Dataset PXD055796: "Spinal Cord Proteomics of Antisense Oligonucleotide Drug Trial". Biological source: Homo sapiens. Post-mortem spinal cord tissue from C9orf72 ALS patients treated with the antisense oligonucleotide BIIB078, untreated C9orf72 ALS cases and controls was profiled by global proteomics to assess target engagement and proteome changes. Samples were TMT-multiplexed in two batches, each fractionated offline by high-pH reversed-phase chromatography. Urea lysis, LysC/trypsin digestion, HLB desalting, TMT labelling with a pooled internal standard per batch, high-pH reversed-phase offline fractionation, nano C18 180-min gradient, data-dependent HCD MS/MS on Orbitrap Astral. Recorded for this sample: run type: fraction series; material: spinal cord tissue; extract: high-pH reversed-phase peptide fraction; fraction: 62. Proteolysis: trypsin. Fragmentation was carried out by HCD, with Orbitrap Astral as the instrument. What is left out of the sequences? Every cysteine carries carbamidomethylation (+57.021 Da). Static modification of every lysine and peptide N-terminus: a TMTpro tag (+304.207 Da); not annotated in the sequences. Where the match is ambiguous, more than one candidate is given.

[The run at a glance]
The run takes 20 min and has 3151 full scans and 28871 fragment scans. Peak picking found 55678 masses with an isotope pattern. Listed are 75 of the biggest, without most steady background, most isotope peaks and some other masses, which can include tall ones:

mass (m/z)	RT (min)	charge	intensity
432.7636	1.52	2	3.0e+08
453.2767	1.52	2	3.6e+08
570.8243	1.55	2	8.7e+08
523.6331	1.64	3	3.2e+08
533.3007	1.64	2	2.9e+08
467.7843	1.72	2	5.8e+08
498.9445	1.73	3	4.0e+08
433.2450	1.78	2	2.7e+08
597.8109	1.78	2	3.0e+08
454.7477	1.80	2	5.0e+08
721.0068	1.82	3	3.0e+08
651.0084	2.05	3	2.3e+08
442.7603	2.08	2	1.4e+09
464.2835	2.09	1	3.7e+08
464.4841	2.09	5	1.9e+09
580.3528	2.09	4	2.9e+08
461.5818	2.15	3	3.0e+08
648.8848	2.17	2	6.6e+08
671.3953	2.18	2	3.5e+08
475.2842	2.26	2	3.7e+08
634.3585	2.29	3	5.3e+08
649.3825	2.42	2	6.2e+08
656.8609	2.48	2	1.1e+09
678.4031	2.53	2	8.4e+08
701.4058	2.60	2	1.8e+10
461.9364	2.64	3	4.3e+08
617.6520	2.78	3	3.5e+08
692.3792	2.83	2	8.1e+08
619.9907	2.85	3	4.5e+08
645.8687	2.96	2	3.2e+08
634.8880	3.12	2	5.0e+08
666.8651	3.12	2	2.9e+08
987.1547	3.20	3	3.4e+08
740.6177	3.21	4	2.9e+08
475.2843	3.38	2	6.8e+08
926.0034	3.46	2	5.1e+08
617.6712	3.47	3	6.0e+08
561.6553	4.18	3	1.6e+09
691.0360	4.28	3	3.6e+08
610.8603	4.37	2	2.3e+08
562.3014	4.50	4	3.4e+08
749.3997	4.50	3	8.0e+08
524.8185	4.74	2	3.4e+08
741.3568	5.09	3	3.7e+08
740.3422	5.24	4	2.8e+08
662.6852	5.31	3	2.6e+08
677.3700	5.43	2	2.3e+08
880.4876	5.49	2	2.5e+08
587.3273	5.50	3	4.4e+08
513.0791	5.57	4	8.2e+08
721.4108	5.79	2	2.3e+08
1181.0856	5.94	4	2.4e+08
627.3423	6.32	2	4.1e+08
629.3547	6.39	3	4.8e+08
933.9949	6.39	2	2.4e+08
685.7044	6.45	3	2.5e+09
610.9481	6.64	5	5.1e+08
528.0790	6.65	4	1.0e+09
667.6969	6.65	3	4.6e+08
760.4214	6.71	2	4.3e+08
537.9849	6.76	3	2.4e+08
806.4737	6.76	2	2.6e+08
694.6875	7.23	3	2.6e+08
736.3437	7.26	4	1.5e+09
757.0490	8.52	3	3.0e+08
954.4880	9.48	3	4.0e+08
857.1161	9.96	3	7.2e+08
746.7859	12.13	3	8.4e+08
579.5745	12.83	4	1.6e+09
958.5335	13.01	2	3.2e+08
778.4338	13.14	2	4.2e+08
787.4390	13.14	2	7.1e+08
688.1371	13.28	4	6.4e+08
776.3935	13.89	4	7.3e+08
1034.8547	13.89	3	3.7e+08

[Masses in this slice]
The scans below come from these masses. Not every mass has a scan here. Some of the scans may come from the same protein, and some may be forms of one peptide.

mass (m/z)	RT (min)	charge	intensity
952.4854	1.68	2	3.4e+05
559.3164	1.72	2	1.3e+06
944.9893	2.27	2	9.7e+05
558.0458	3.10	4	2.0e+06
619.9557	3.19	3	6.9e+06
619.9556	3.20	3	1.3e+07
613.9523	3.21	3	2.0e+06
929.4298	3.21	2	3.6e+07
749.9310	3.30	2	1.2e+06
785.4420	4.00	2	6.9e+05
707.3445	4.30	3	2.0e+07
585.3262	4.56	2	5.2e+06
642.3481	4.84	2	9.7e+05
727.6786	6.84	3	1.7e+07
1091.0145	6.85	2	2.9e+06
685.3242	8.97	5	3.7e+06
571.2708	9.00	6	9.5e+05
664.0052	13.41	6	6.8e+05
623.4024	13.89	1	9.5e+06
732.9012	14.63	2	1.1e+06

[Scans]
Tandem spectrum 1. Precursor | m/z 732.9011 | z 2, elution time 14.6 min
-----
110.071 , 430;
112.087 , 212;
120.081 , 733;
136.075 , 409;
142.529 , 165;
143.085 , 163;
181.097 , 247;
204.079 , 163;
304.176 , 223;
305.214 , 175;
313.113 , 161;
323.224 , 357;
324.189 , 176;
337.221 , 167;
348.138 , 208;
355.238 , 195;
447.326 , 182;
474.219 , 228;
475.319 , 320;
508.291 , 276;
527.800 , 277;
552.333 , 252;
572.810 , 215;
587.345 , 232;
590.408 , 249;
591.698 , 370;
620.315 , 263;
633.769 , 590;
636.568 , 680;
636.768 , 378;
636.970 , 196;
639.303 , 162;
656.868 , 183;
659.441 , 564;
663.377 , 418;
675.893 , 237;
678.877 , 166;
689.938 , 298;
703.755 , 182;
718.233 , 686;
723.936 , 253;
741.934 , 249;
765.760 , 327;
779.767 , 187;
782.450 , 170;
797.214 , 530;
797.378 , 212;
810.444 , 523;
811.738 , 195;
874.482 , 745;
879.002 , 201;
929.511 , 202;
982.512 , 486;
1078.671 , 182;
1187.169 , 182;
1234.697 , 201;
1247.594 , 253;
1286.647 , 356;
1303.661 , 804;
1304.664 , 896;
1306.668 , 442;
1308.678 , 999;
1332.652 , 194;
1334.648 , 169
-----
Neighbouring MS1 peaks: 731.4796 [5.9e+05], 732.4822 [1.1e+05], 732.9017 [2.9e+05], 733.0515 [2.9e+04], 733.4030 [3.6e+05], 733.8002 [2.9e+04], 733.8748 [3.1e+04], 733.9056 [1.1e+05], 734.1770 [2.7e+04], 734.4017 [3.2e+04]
Ranked matches:
1) LMNFFVFSR (prob. 0.90)
Source protein: Mesoderm-specific transcript homolog protein (MEST, Q5EB52)
Peak identities: Imm-R-17 (112.087) | Imm-F (120.081) | whole tag (305.214) | y4 (508.291) | b3 (663.377) | a4 (782.450) | b4 (810.444)

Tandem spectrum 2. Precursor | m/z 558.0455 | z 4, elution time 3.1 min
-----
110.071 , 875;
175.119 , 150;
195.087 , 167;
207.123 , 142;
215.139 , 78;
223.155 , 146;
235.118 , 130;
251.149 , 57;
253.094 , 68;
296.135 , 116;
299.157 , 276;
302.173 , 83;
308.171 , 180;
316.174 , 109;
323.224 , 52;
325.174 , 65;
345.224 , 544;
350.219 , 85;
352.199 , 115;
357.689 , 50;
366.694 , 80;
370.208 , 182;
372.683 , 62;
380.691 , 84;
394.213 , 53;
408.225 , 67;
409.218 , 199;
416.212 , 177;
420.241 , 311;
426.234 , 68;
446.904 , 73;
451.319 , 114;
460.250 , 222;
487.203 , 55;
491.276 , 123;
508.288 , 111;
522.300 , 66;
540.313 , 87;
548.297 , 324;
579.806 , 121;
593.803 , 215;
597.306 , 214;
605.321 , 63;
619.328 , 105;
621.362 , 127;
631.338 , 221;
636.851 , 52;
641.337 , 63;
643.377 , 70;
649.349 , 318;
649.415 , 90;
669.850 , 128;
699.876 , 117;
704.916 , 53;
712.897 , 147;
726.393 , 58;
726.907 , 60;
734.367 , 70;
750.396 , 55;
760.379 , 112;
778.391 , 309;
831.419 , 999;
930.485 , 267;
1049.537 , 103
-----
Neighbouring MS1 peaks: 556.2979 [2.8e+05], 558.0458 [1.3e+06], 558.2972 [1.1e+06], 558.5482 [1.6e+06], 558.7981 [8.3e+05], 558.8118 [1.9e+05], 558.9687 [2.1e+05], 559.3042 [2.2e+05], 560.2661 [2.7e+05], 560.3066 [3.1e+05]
Ranked matches:
1) DAGTELTGHLVPHHDGLR (prob. 0.99)
Source protein: Cadherin EGF LAG seven-pass G-type receptor 2 (CELSR2, Q9HCU4)
Peak identities: Imm-H (110.071) | y1 (175.119) | internal GH (195.087) | internal PH-28 (207.123) | internal LT (215.139) | internal HL-28 (223.155) | internal PH (235.118) | internal HL (251.149) | internal HD (253.094) | internal TGH (296.135) | y5(2+) (299.157) | internal GHL (308.171) | y3 (345.224) | internal HLV (350.219) | y10(3+) (394.213) | internal LTGH (409.218) | y7(2+) (416.212) | b1 (420.241) | y12(3+) (446.904) | y4 (460.250) | internal PHHD (487.203) | b2 (491.276) | b3 (548.297) | b9(2+) (593.803) | y5 (597.306) | y11(2+) (619.328) | b4-18 (631.338) | b10-18(2+) (641.337) | b4 (649.349) | y12(2+) (669.850) | b11(2+) (699.876) | y13(2+) (726.393) | y6 (734.367) | a5 (750.396) | b5-18 (760.379) | b5 (778.391) | y7 (831.419) | y8 (930.485) | b8 (1049.537)

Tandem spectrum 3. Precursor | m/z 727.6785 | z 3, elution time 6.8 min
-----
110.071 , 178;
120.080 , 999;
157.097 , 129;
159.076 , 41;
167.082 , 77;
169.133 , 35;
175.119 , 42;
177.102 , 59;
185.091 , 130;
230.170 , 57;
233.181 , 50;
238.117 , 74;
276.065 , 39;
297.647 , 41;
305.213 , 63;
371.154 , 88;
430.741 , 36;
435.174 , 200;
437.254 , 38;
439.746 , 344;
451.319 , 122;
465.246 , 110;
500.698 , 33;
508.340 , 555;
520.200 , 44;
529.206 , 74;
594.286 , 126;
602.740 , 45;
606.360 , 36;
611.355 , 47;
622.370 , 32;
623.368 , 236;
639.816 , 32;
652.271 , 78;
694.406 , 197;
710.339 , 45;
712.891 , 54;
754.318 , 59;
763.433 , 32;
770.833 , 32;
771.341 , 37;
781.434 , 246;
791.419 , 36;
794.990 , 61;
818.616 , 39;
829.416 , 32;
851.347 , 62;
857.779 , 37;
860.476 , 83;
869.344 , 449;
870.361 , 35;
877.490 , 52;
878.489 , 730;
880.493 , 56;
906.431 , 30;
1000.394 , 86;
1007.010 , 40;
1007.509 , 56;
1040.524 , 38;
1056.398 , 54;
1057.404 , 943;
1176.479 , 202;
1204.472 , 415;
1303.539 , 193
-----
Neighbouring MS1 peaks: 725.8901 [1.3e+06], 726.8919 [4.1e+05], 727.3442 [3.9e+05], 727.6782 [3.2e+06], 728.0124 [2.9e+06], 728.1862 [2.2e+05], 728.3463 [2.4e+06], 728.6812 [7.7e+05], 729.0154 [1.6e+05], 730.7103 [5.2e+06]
Ranked matches:
1) CECDMGFVPSADGK (prob. 0.99)
Source protein: Fibrillin-1 (FBN1, P35555)
Peak identities: Imm-F (120.080) | internal PS-28 (157.097) | internal SA (159.076) | internal PS-18 (167.082) | internal PS (185.091) | internal CD (276.065) | whole tag (305.213) | internal PSAD (371.154) | y6-18(2+) (430.741) | a1 (437.254) | y6(2+) (439.746) | y1 (451.319) | b1 (465.246) | y2 (508.340) | b2 (594.286) | y3 (623.368) | y4 (694.406) | b3 (754.318) | y5-18 (763.433) | y5 (781.434) | y6-18 (860.476) | b4 (869.344) | y6 (878.489) | b5 (1000.394) | b6 (1057.404) | a7 (1176.479) | b7 (1204.472) | b8 (1303.539)

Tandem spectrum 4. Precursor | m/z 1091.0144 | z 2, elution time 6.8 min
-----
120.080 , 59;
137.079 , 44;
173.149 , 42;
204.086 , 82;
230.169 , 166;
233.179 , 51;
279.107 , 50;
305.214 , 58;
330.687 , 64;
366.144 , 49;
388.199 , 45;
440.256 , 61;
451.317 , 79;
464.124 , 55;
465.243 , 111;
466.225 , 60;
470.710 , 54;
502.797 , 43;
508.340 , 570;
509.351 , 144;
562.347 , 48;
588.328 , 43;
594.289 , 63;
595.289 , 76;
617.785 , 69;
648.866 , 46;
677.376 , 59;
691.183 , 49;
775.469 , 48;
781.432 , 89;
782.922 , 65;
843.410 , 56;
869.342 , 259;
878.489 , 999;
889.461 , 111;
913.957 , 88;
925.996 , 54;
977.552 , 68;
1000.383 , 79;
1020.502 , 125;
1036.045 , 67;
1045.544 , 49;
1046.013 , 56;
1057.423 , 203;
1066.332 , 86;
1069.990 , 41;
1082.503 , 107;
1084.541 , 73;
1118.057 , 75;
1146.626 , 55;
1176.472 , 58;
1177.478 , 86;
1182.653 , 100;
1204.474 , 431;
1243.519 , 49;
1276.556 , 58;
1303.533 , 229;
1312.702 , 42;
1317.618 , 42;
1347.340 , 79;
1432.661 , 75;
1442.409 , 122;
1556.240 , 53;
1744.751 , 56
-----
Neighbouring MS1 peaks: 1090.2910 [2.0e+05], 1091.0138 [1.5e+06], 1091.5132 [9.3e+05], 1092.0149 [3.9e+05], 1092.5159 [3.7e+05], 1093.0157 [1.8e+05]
The same neutral mass as scan 3, in a different charge state and at about the same time. Recurring here: scan 3's b4, b5, b7, b8, y1, y2, y5 and y6.
Ranked matches:
1) CECDMGFVPSADGK (prob. 0.99)
Source protein: Fibrillin-1 (FBN1, P35555)
Peak identities: Imm-F (120.080) | whole tag (305.214) | y1 (451.317) | internal CDMG (464.124) | b1 (465.243) | y2 (508.340) | b2 (594.289) | y4-17 (677.376) | y5 (781.432) | b4 (869.342) | y6 (878.489) | y7 (977.552) | b5 (1000.383) | p-17(2+) (1082.503) | a7 (1176.472) | b7 (1204.474) | b8 (1303.533) | y10 (1312.702)

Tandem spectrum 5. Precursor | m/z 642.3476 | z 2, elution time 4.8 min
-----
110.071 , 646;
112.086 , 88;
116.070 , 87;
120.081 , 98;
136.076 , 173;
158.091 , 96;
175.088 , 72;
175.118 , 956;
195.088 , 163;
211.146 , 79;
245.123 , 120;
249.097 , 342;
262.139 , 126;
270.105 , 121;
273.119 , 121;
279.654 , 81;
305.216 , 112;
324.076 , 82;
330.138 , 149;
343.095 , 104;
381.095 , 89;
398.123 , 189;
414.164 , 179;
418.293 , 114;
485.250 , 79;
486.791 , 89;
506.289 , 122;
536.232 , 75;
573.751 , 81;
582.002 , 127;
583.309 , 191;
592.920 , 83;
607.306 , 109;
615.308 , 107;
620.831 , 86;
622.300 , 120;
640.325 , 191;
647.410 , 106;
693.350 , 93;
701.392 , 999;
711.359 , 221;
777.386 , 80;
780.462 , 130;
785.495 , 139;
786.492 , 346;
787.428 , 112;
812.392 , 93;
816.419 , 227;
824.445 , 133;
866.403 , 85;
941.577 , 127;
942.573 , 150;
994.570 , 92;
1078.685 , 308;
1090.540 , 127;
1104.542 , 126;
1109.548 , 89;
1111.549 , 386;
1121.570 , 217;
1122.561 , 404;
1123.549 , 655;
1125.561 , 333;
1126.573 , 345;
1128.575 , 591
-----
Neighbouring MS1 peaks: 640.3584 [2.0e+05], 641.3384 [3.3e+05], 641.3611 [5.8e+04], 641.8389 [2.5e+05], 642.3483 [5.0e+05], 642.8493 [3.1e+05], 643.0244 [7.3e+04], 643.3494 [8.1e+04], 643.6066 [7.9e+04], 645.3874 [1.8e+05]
Ranked matches:
1) YDGALLGDR (prob. 0.99)
Source protein: Eukaryotic translation initiation factor 4H (EIF4H, Q15056)
Peak identities: Imm-R-17 (112.086) | Imm-Y (136.076) | y1-17 (158.091) | y1 (175.118) | y2-17 (273.119) | whole tag (305.216) | y3-17 (330.138) | b2 (583.309) | b3 (640.325) | b4-18 (693.350) | y7 (701.392) | b4 (711.359) | y8 (816.419) | b5 (824.445)

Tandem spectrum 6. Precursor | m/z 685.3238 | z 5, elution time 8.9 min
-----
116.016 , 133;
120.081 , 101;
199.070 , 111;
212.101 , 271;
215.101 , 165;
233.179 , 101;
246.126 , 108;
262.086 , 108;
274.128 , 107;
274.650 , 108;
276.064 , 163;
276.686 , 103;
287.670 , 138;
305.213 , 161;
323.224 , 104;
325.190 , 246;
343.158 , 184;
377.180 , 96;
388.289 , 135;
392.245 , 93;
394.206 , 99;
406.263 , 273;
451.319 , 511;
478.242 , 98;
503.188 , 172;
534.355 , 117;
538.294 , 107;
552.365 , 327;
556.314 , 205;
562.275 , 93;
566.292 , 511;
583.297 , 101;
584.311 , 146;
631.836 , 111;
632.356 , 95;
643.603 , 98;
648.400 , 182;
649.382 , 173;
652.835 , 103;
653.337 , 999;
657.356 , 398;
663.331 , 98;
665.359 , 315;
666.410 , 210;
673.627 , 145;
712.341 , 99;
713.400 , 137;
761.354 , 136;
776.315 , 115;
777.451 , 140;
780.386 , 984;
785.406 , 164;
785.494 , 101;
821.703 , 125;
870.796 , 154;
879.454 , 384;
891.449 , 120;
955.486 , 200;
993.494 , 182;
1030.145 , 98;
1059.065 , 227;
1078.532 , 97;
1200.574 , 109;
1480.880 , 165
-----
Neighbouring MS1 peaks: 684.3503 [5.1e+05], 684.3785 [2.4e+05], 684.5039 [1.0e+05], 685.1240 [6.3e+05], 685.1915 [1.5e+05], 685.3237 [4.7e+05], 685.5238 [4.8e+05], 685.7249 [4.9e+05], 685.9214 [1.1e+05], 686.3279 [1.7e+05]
Ranked matches:
1) TCVDVNECDLNPNICLSGTCENTK with an M+1 precursor (prob. 0.90)
Source protein: Fibrillin-1 (FBN1, P35555)
Peak identities: internal NP (212.101) | internal VD (215.101) | internal TC (262.086) | internal CD (276.064) | y2(2+) (276.686) | whole tag (305.213) | internal VNE (343.158) | b1 (406.263) | y1 (451.319) | y5(2+) (478.242) | internal VNEC (503.188) | y2-18 (534.355) | a2 (538.294) | y2 (552.365) | b2 (566.292) | y3-18 (648.400) | y3-17 (649.382) | b3 (665.359) | y3 (666.410) | b4 (780.386) | b5 (879.454) | y5 (955.486) | b6 (993.494) | y8 (1200.574)

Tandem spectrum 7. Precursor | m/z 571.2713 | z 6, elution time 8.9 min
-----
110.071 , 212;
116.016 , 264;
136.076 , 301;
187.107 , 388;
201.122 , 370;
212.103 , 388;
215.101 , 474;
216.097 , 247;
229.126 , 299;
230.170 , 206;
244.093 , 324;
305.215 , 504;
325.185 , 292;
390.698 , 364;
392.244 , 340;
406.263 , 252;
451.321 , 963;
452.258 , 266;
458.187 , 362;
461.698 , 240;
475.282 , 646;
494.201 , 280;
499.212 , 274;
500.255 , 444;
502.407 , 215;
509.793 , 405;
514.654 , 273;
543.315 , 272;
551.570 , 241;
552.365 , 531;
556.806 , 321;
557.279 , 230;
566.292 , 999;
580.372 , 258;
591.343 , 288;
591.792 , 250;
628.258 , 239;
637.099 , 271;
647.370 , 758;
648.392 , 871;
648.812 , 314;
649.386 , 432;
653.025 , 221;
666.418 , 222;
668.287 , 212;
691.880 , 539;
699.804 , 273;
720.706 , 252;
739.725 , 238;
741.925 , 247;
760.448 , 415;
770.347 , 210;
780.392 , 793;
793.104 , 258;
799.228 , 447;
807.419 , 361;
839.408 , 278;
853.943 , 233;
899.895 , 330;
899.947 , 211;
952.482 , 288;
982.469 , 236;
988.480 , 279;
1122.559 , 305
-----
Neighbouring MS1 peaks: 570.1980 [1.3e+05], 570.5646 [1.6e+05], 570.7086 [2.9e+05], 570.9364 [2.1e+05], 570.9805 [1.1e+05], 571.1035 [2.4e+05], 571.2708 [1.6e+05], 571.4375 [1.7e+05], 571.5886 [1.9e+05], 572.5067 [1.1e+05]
Ranked matches:
1) TCVDVNECDLNPNICLSGTCENTK with an M+1 precursor (prob. 0.90)
Source protein: Fibrillin-1 (FBN1, P35555)
Peak identities: whole tag (305.215) | internal LNP (325.185) | b1 (406.263) | y1 (451.321) | internal DVNE (458.187) | y2 (552.365) | y7(2+) (557.279) | b2 (566.292) | y8-18(2+) (591.792) | y3-18 (648.392) | y9-17(2+) (648.812) | y3-17 (649.386) | y3 (666.418) | b4 (780.392) | b7 (1122.559)

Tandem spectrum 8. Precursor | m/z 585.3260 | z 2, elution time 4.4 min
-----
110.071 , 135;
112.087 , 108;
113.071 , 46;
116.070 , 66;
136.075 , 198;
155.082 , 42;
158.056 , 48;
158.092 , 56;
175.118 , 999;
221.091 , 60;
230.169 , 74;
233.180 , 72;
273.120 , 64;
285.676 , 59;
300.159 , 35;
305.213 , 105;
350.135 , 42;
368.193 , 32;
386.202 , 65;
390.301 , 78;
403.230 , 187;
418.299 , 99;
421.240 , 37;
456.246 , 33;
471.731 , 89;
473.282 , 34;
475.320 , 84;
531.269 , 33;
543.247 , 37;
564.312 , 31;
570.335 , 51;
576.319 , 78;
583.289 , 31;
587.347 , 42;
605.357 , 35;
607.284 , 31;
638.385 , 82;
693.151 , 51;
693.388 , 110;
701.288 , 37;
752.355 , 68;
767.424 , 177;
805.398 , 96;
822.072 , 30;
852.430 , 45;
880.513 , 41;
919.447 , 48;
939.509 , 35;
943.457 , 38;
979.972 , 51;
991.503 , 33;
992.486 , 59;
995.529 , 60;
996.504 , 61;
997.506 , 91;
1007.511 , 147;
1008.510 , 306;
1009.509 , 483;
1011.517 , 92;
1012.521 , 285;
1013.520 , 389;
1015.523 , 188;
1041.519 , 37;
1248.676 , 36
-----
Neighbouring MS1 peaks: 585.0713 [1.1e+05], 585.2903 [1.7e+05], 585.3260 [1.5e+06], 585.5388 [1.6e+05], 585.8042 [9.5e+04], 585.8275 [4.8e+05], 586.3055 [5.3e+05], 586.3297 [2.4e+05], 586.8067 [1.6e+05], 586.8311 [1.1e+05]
Ranked matches:
1) IGYELDR (prob. 0.98)
Source protein: Fibrillin-1 (FBN1, P35555)
Peak identities: Imm-R-17 (112.087) | Imm-Y (136.075) | y1-17 (158.092) | y1 (175.118) | y2-17 (273.120) | whole tag (305.213) | internal GYE (350.135) | y3-17 (386.202) | a1 (390.301) | y3 (403.230) | b1 (418.299) | b2 (475.320) | p-18(2+) (576.319) | b3 (638.385) | y6 (752.355) | b4 (767.424) | b5 (880.513) | b6 (995.529)

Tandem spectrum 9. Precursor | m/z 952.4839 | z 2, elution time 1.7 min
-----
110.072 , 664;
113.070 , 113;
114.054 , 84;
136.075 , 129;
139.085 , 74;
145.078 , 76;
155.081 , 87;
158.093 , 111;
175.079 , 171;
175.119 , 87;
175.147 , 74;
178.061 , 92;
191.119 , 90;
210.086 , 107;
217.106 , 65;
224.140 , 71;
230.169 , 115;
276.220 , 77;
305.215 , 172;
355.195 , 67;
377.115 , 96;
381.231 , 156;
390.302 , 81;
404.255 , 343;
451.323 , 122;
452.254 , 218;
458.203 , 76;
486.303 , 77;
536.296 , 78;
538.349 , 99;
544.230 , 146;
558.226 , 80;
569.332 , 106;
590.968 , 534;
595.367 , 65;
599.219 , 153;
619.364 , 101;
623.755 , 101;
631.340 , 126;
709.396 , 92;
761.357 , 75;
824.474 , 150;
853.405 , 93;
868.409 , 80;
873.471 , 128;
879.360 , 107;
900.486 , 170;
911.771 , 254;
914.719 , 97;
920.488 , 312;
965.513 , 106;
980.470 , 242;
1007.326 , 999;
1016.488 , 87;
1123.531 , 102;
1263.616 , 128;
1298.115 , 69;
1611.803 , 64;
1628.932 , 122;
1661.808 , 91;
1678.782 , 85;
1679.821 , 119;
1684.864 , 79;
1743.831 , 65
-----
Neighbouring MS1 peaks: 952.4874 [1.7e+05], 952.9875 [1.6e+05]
Ranked matches:
1) M(ox)QDGNVDASQSK (prob. 0.90)
Source protein: Plasma membrane calcium-transporting ATPase 2 (ATP2B2, Q01814)
Peak identities: whole tag (305.215) | y1 (451.323) | b1 (452.254) | y2 (538.349) | b3-64 (631.340) | y5 (824.474) | p-64(2+) (920.488)

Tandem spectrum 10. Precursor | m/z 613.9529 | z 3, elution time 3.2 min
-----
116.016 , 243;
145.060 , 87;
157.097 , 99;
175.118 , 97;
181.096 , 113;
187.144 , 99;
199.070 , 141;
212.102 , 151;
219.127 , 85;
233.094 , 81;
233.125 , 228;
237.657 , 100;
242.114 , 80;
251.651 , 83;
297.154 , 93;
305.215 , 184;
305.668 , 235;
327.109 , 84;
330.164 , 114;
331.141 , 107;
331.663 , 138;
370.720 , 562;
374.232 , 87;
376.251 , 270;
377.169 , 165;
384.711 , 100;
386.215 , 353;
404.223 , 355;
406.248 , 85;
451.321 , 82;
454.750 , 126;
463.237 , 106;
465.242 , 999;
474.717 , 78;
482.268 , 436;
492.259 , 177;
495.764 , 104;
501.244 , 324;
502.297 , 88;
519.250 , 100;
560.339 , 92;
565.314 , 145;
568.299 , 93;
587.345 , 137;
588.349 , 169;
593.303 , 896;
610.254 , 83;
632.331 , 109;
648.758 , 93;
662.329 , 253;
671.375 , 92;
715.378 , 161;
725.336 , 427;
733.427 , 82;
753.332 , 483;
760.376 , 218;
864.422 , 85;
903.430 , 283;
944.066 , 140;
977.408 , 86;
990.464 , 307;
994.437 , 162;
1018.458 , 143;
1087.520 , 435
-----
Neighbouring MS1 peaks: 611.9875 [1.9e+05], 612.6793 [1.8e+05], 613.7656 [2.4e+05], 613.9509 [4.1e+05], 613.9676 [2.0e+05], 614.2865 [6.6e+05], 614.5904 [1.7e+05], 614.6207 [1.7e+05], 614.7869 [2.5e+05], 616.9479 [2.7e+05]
Ranked matches: unidentified

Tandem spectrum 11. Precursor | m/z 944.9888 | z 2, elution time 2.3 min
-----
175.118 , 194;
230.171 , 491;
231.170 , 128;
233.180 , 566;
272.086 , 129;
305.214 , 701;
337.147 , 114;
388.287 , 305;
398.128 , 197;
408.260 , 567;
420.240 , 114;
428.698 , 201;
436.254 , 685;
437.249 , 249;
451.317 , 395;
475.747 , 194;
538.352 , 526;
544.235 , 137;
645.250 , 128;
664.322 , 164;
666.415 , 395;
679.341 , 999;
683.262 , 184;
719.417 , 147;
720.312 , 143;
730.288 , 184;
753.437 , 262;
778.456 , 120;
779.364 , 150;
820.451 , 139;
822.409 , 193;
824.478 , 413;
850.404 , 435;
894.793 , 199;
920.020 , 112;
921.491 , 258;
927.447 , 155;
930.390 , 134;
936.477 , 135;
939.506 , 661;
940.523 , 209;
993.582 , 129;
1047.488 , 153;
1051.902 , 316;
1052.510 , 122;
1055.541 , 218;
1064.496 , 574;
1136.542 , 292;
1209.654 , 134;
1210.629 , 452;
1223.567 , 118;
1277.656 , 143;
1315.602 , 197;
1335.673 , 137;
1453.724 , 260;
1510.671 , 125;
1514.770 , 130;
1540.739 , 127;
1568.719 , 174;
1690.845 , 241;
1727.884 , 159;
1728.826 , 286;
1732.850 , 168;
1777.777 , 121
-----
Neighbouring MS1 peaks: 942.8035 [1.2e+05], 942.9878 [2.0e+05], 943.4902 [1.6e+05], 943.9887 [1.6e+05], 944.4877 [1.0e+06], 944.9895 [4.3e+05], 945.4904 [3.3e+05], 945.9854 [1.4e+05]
Ranked matches:
1) MQDGNVDASQSK with an M+1 precursor (prob. 0.99)
Source protein: Plasma membrane calcium-transporting ATPase 2 (ATP2B2, Q01814)
Peak identities: whole tag (305.214) | a1 (408.260) | b1 (436.254) | y1 (451.317) | y2 (538.352) | y3 (666.415) | b3 (679.341) | y4 (753.437) | a5 (822.409) | y5 (824.478) | b5 (850.404) | y6-18 (921.491) | y6 (939.506) | b7 (1064.496)

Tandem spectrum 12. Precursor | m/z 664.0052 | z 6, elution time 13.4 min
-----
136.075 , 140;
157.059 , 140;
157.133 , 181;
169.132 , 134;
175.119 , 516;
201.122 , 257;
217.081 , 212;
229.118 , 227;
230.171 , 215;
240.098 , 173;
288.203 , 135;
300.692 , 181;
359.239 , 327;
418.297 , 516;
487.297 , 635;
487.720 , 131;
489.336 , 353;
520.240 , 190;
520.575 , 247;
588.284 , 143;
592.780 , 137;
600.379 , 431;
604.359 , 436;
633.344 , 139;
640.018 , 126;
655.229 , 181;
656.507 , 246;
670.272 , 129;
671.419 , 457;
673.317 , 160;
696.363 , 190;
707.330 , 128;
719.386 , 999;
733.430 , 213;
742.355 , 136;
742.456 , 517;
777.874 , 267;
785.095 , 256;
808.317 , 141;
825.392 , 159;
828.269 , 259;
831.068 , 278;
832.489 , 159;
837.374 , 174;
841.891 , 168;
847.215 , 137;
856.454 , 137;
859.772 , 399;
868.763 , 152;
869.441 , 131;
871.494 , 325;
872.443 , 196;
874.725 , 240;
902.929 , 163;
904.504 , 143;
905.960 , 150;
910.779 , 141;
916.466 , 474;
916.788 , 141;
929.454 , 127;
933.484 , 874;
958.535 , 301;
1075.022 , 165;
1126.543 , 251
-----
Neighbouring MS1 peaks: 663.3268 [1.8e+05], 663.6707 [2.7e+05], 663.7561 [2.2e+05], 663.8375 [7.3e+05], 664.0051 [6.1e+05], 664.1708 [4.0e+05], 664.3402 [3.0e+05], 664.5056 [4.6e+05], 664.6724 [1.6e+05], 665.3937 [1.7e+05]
Ranked matches:
1) LADDVDLEQVANETHGHVGADLAALCSEAALQAIR with an M+2 precursor (prob. 0.99)
Source protein: Transitional endoplasmic reticulum ATPase (VCP, P55072)
Peak identities: y1 (175.119) | internal DL-28 (201.122) | internal SE (217.081) | internal DL (229.118) | y2 (288.203) | y5(2+) (300.692) | y3 (359.239) | b1 (418.297) | y4 (487.297) | b2 (489.336) | y5 (600.379) | b3 (604.359) | y6 (671.419) | b4 (719.386) | y7 (742.456) | b21(3+) (831.068) | b22(3+) (868.763) | y8 (871.494) | b6 (933.484) | y9 (958.535) | b17(2+) (1075.022) | b30(3+) (1126.543)

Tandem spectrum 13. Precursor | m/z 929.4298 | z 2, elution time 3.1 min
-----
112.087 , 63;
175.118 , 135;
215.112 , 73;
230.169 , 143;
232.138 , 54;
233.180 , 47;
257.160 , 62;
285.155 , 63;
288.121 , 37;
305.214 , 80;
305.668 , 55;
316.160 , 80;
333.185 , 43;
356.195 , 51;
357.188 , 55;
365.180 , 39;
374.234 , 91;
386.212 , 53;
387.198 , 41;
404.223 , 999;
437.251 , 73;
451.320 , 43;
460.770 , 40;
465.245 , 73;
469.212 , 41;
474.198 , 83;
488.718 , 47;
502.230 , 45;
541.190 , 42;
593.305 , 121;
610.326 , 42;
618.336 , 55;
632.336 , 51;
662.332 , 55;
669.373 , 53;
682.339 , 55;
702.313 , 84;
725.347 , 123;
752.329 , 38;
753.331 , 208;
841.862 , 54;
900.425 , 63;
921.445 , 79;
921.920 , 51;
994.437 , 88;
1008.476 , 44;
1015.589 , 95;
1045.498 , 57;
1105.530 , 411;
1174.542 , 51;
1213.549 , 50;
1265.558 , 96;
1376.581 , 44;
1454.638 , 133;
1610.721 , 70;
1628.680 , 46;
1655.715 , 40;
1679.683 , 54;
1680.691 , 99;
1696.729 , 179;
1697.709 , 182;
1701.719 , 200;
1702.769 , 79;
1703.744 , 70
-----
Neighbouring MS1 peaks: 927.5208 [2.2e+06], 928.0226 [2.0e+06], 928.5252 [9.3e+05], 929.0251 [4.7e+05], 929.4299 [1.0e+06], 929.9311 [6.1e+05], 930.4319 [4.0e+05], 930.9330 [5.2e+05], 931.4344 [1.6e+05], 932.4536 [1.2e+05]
Ranked matches:
1) CQCPSGMTLDATGR (prob. 0.99)
Source protein: Fibrillin-1 (FBN1, P35555)
Peak identities: Imm-R-17 (112.087) | y1 (175.118) | y2-17 (215.112) | y2 (232.138) | internal DAT (288.121) | whole tag (305.214) | y3-17 (316.160) | y3 (333.185) | y4-18 (386.212) | y4-17 (387.198) | y4 (404.223) | a1 (437.251) | b1 (465.245) | internal PSGMT (474.198) | y5-17 (502.230) | b2 (593.305) | y6 (632.336) | a3 (725.347) | b3 (753.331) | y9 (921.445) | b6 (994.437) | y10 (1008.476) | y11 (1105.530) | y12 (1265.558) | y13-17 (1376.581) | b10 (1454.638)

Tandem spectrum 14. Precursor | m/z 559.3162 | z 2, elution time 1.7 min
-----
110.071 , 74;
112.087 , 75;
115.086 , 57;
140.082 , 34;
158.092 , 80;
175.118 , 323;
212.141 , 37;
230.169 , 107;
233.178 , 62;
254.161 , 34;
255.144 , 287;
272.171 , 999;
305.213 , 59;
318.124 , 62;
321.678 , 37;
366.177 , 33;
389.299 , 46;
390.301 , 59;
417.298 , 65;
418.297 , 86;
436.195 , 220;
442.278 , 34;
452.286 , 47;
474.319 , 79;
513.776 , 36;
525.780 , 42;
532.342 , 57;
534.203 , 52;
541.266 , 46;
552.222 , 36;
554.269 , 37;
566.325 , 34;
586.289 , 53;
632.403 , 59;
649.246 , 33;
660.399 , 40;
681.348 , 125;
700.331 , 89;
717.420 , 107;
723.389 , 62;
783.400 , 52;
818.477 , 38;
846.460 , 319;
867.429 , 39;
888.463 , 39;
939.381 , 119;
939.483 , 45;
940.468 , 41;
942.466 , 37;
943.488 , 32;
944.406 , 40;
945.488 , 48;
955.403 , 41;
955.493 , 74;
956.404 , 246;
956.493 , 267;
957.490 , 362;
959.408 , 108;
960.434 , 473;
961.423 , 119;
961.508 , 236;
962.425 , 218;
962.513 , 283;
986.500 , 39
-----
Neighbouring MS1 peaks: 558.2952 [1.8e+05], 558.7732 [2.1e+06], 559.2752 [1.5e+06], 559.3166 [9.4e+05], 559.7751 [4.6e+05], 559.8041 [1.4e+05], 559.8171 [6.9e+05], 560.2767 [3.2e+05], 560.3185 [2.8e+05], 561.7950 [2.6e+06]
Ranked matches:
1) LNGAGEPR (prob. 0.99)
Source protein: Plasma membrane calcium-transporting ATPase 2 (ATP2B2, Q01814)
Peak identities: Imm-R-17 (112.087) | y1-17 (158.092) | y1 (175.118) | y2-18 (254.161) | y2-17 (255.144) | y2 (272.171) | whole tag (305.213) | a1 (390.301) | b1 (418.297) | b2 (532.342) | y6 (586.289) | a4 (632.403) | b4 (660.399) | y7 (700.331) | b5 (717.420) | b6 (846.460)

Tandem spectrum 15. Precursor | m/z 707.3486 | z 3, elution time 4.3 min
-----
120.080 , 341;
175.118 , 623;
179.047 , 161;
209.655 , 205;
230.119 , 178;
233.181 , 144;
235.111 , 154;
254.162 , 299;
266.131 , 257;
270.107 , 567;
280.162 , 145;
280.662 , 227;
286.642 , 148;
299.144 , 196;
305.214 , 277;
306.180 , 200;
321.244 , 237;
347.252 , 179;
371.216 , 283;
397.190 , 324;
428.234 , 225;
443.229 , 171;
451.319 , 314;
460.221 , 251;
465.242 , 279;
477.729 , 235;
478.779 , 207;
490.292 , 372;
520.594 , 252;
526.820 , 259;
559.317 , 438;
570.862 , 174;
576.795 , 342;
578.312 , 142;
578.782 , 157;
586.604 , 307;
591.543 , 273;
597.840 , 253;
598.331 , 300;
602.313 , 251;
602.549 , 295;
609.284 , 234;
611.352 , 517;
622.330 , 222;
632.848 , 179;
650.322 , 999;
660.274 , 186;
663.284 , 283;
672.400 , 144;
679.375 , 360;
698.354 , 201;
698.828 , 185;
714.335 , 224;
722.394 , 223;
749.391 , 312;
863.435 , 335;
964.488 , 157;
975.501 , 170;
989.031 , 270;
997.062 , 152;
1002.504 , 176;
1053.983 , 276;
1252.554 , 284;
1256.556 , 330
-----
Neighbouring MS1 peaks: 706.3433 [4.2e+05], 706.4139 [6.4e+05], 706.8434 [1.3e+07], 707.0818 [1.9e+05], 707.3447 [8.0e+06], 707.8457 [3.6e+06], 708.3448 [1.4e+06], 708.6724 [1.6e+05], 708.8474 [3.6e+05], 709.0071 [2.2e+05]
Ranked matches:
1) GQCVNTPGDFECK (prob. 0.99)
Source protein: Fibrillin-1 (FBN1, P35555)
Peak identities: Imm-F (120.080) | internal PGD (270.107) | whole tag (305.214) | y2(2+) (306.180) | y1 (451.319) | b2 (490.292) | y7(2+) (578.782) | y2 (611.352) | a3 (622.330) | b3 (650.322) | b4 (749.391) | b5 (863.435) | b6 (964.488)

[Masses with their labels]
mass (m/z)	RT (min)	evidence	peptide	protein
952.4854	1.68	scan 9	M(ox)QDGNVDASQSK	ATP2B2
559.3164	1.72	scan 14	LNGAGEPR	ATP2B2
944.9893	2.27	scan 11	MQDGNVDASQSK with an M+1 precursor	ATP2B2
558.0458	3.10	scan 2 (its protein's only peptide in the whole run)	DAGTELTGHLVPHHDGLR	CELSR2 (rests on one peptide)
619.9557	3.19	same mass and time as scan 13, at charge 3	CQCPSGMTLDATGR	FBN1
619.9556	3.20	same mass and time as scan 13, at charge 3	CQCPSGMTLDATGR	FBN1
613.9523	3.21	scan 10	unassigned	-
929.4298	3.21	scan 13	CQCPSGMTLDATGR	FBN1
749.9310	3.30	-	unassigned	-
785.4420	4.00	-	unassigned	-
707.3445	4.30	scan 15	GQCVNTPGDFECK	FBN1
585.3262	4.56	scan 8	IGYELDR	FBN1
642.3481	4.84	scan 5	YDGALLGDR	EIF4H
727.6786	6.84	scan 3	CECDMGFVPSADGK	FBN1
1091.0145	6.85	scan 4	CECDMGFVPSADGK	FBN1
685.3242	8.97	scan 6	TCVDVNECDLNPNICLSGTCENTK with an M+1 precursor	FBN1
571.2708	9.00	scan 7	TCVDVNECDLNPNICLSGTCENTK with an M+1 precursor	FBN1
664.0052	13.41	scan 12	LADDVDLEQVANETHGHVGADLAALCSEAALQAIR with an M+2 precursor	VCP
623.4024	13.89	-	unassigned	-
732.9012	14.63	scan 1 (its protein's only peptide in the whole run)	LMNFFVFSR	MEST (rests on one peptide)

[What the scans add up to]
- Scans 3, 4, 6, 7, 8, 13 and 15: 5 peptides of Fibrillin-1 (FBN1, P35555). These scans cover residues 935-948, 1084-1096, 1277-1300, 1429-1442 and 1474-1480 of its 2871 residues.
- Scans 9, 11 and 14: 2 peptides of Plasma membrane calcium-transporting ATPase 2 (ATP2B2, Q01814). These scans cover residues 336-347 and 639-646 of its 1243 residues.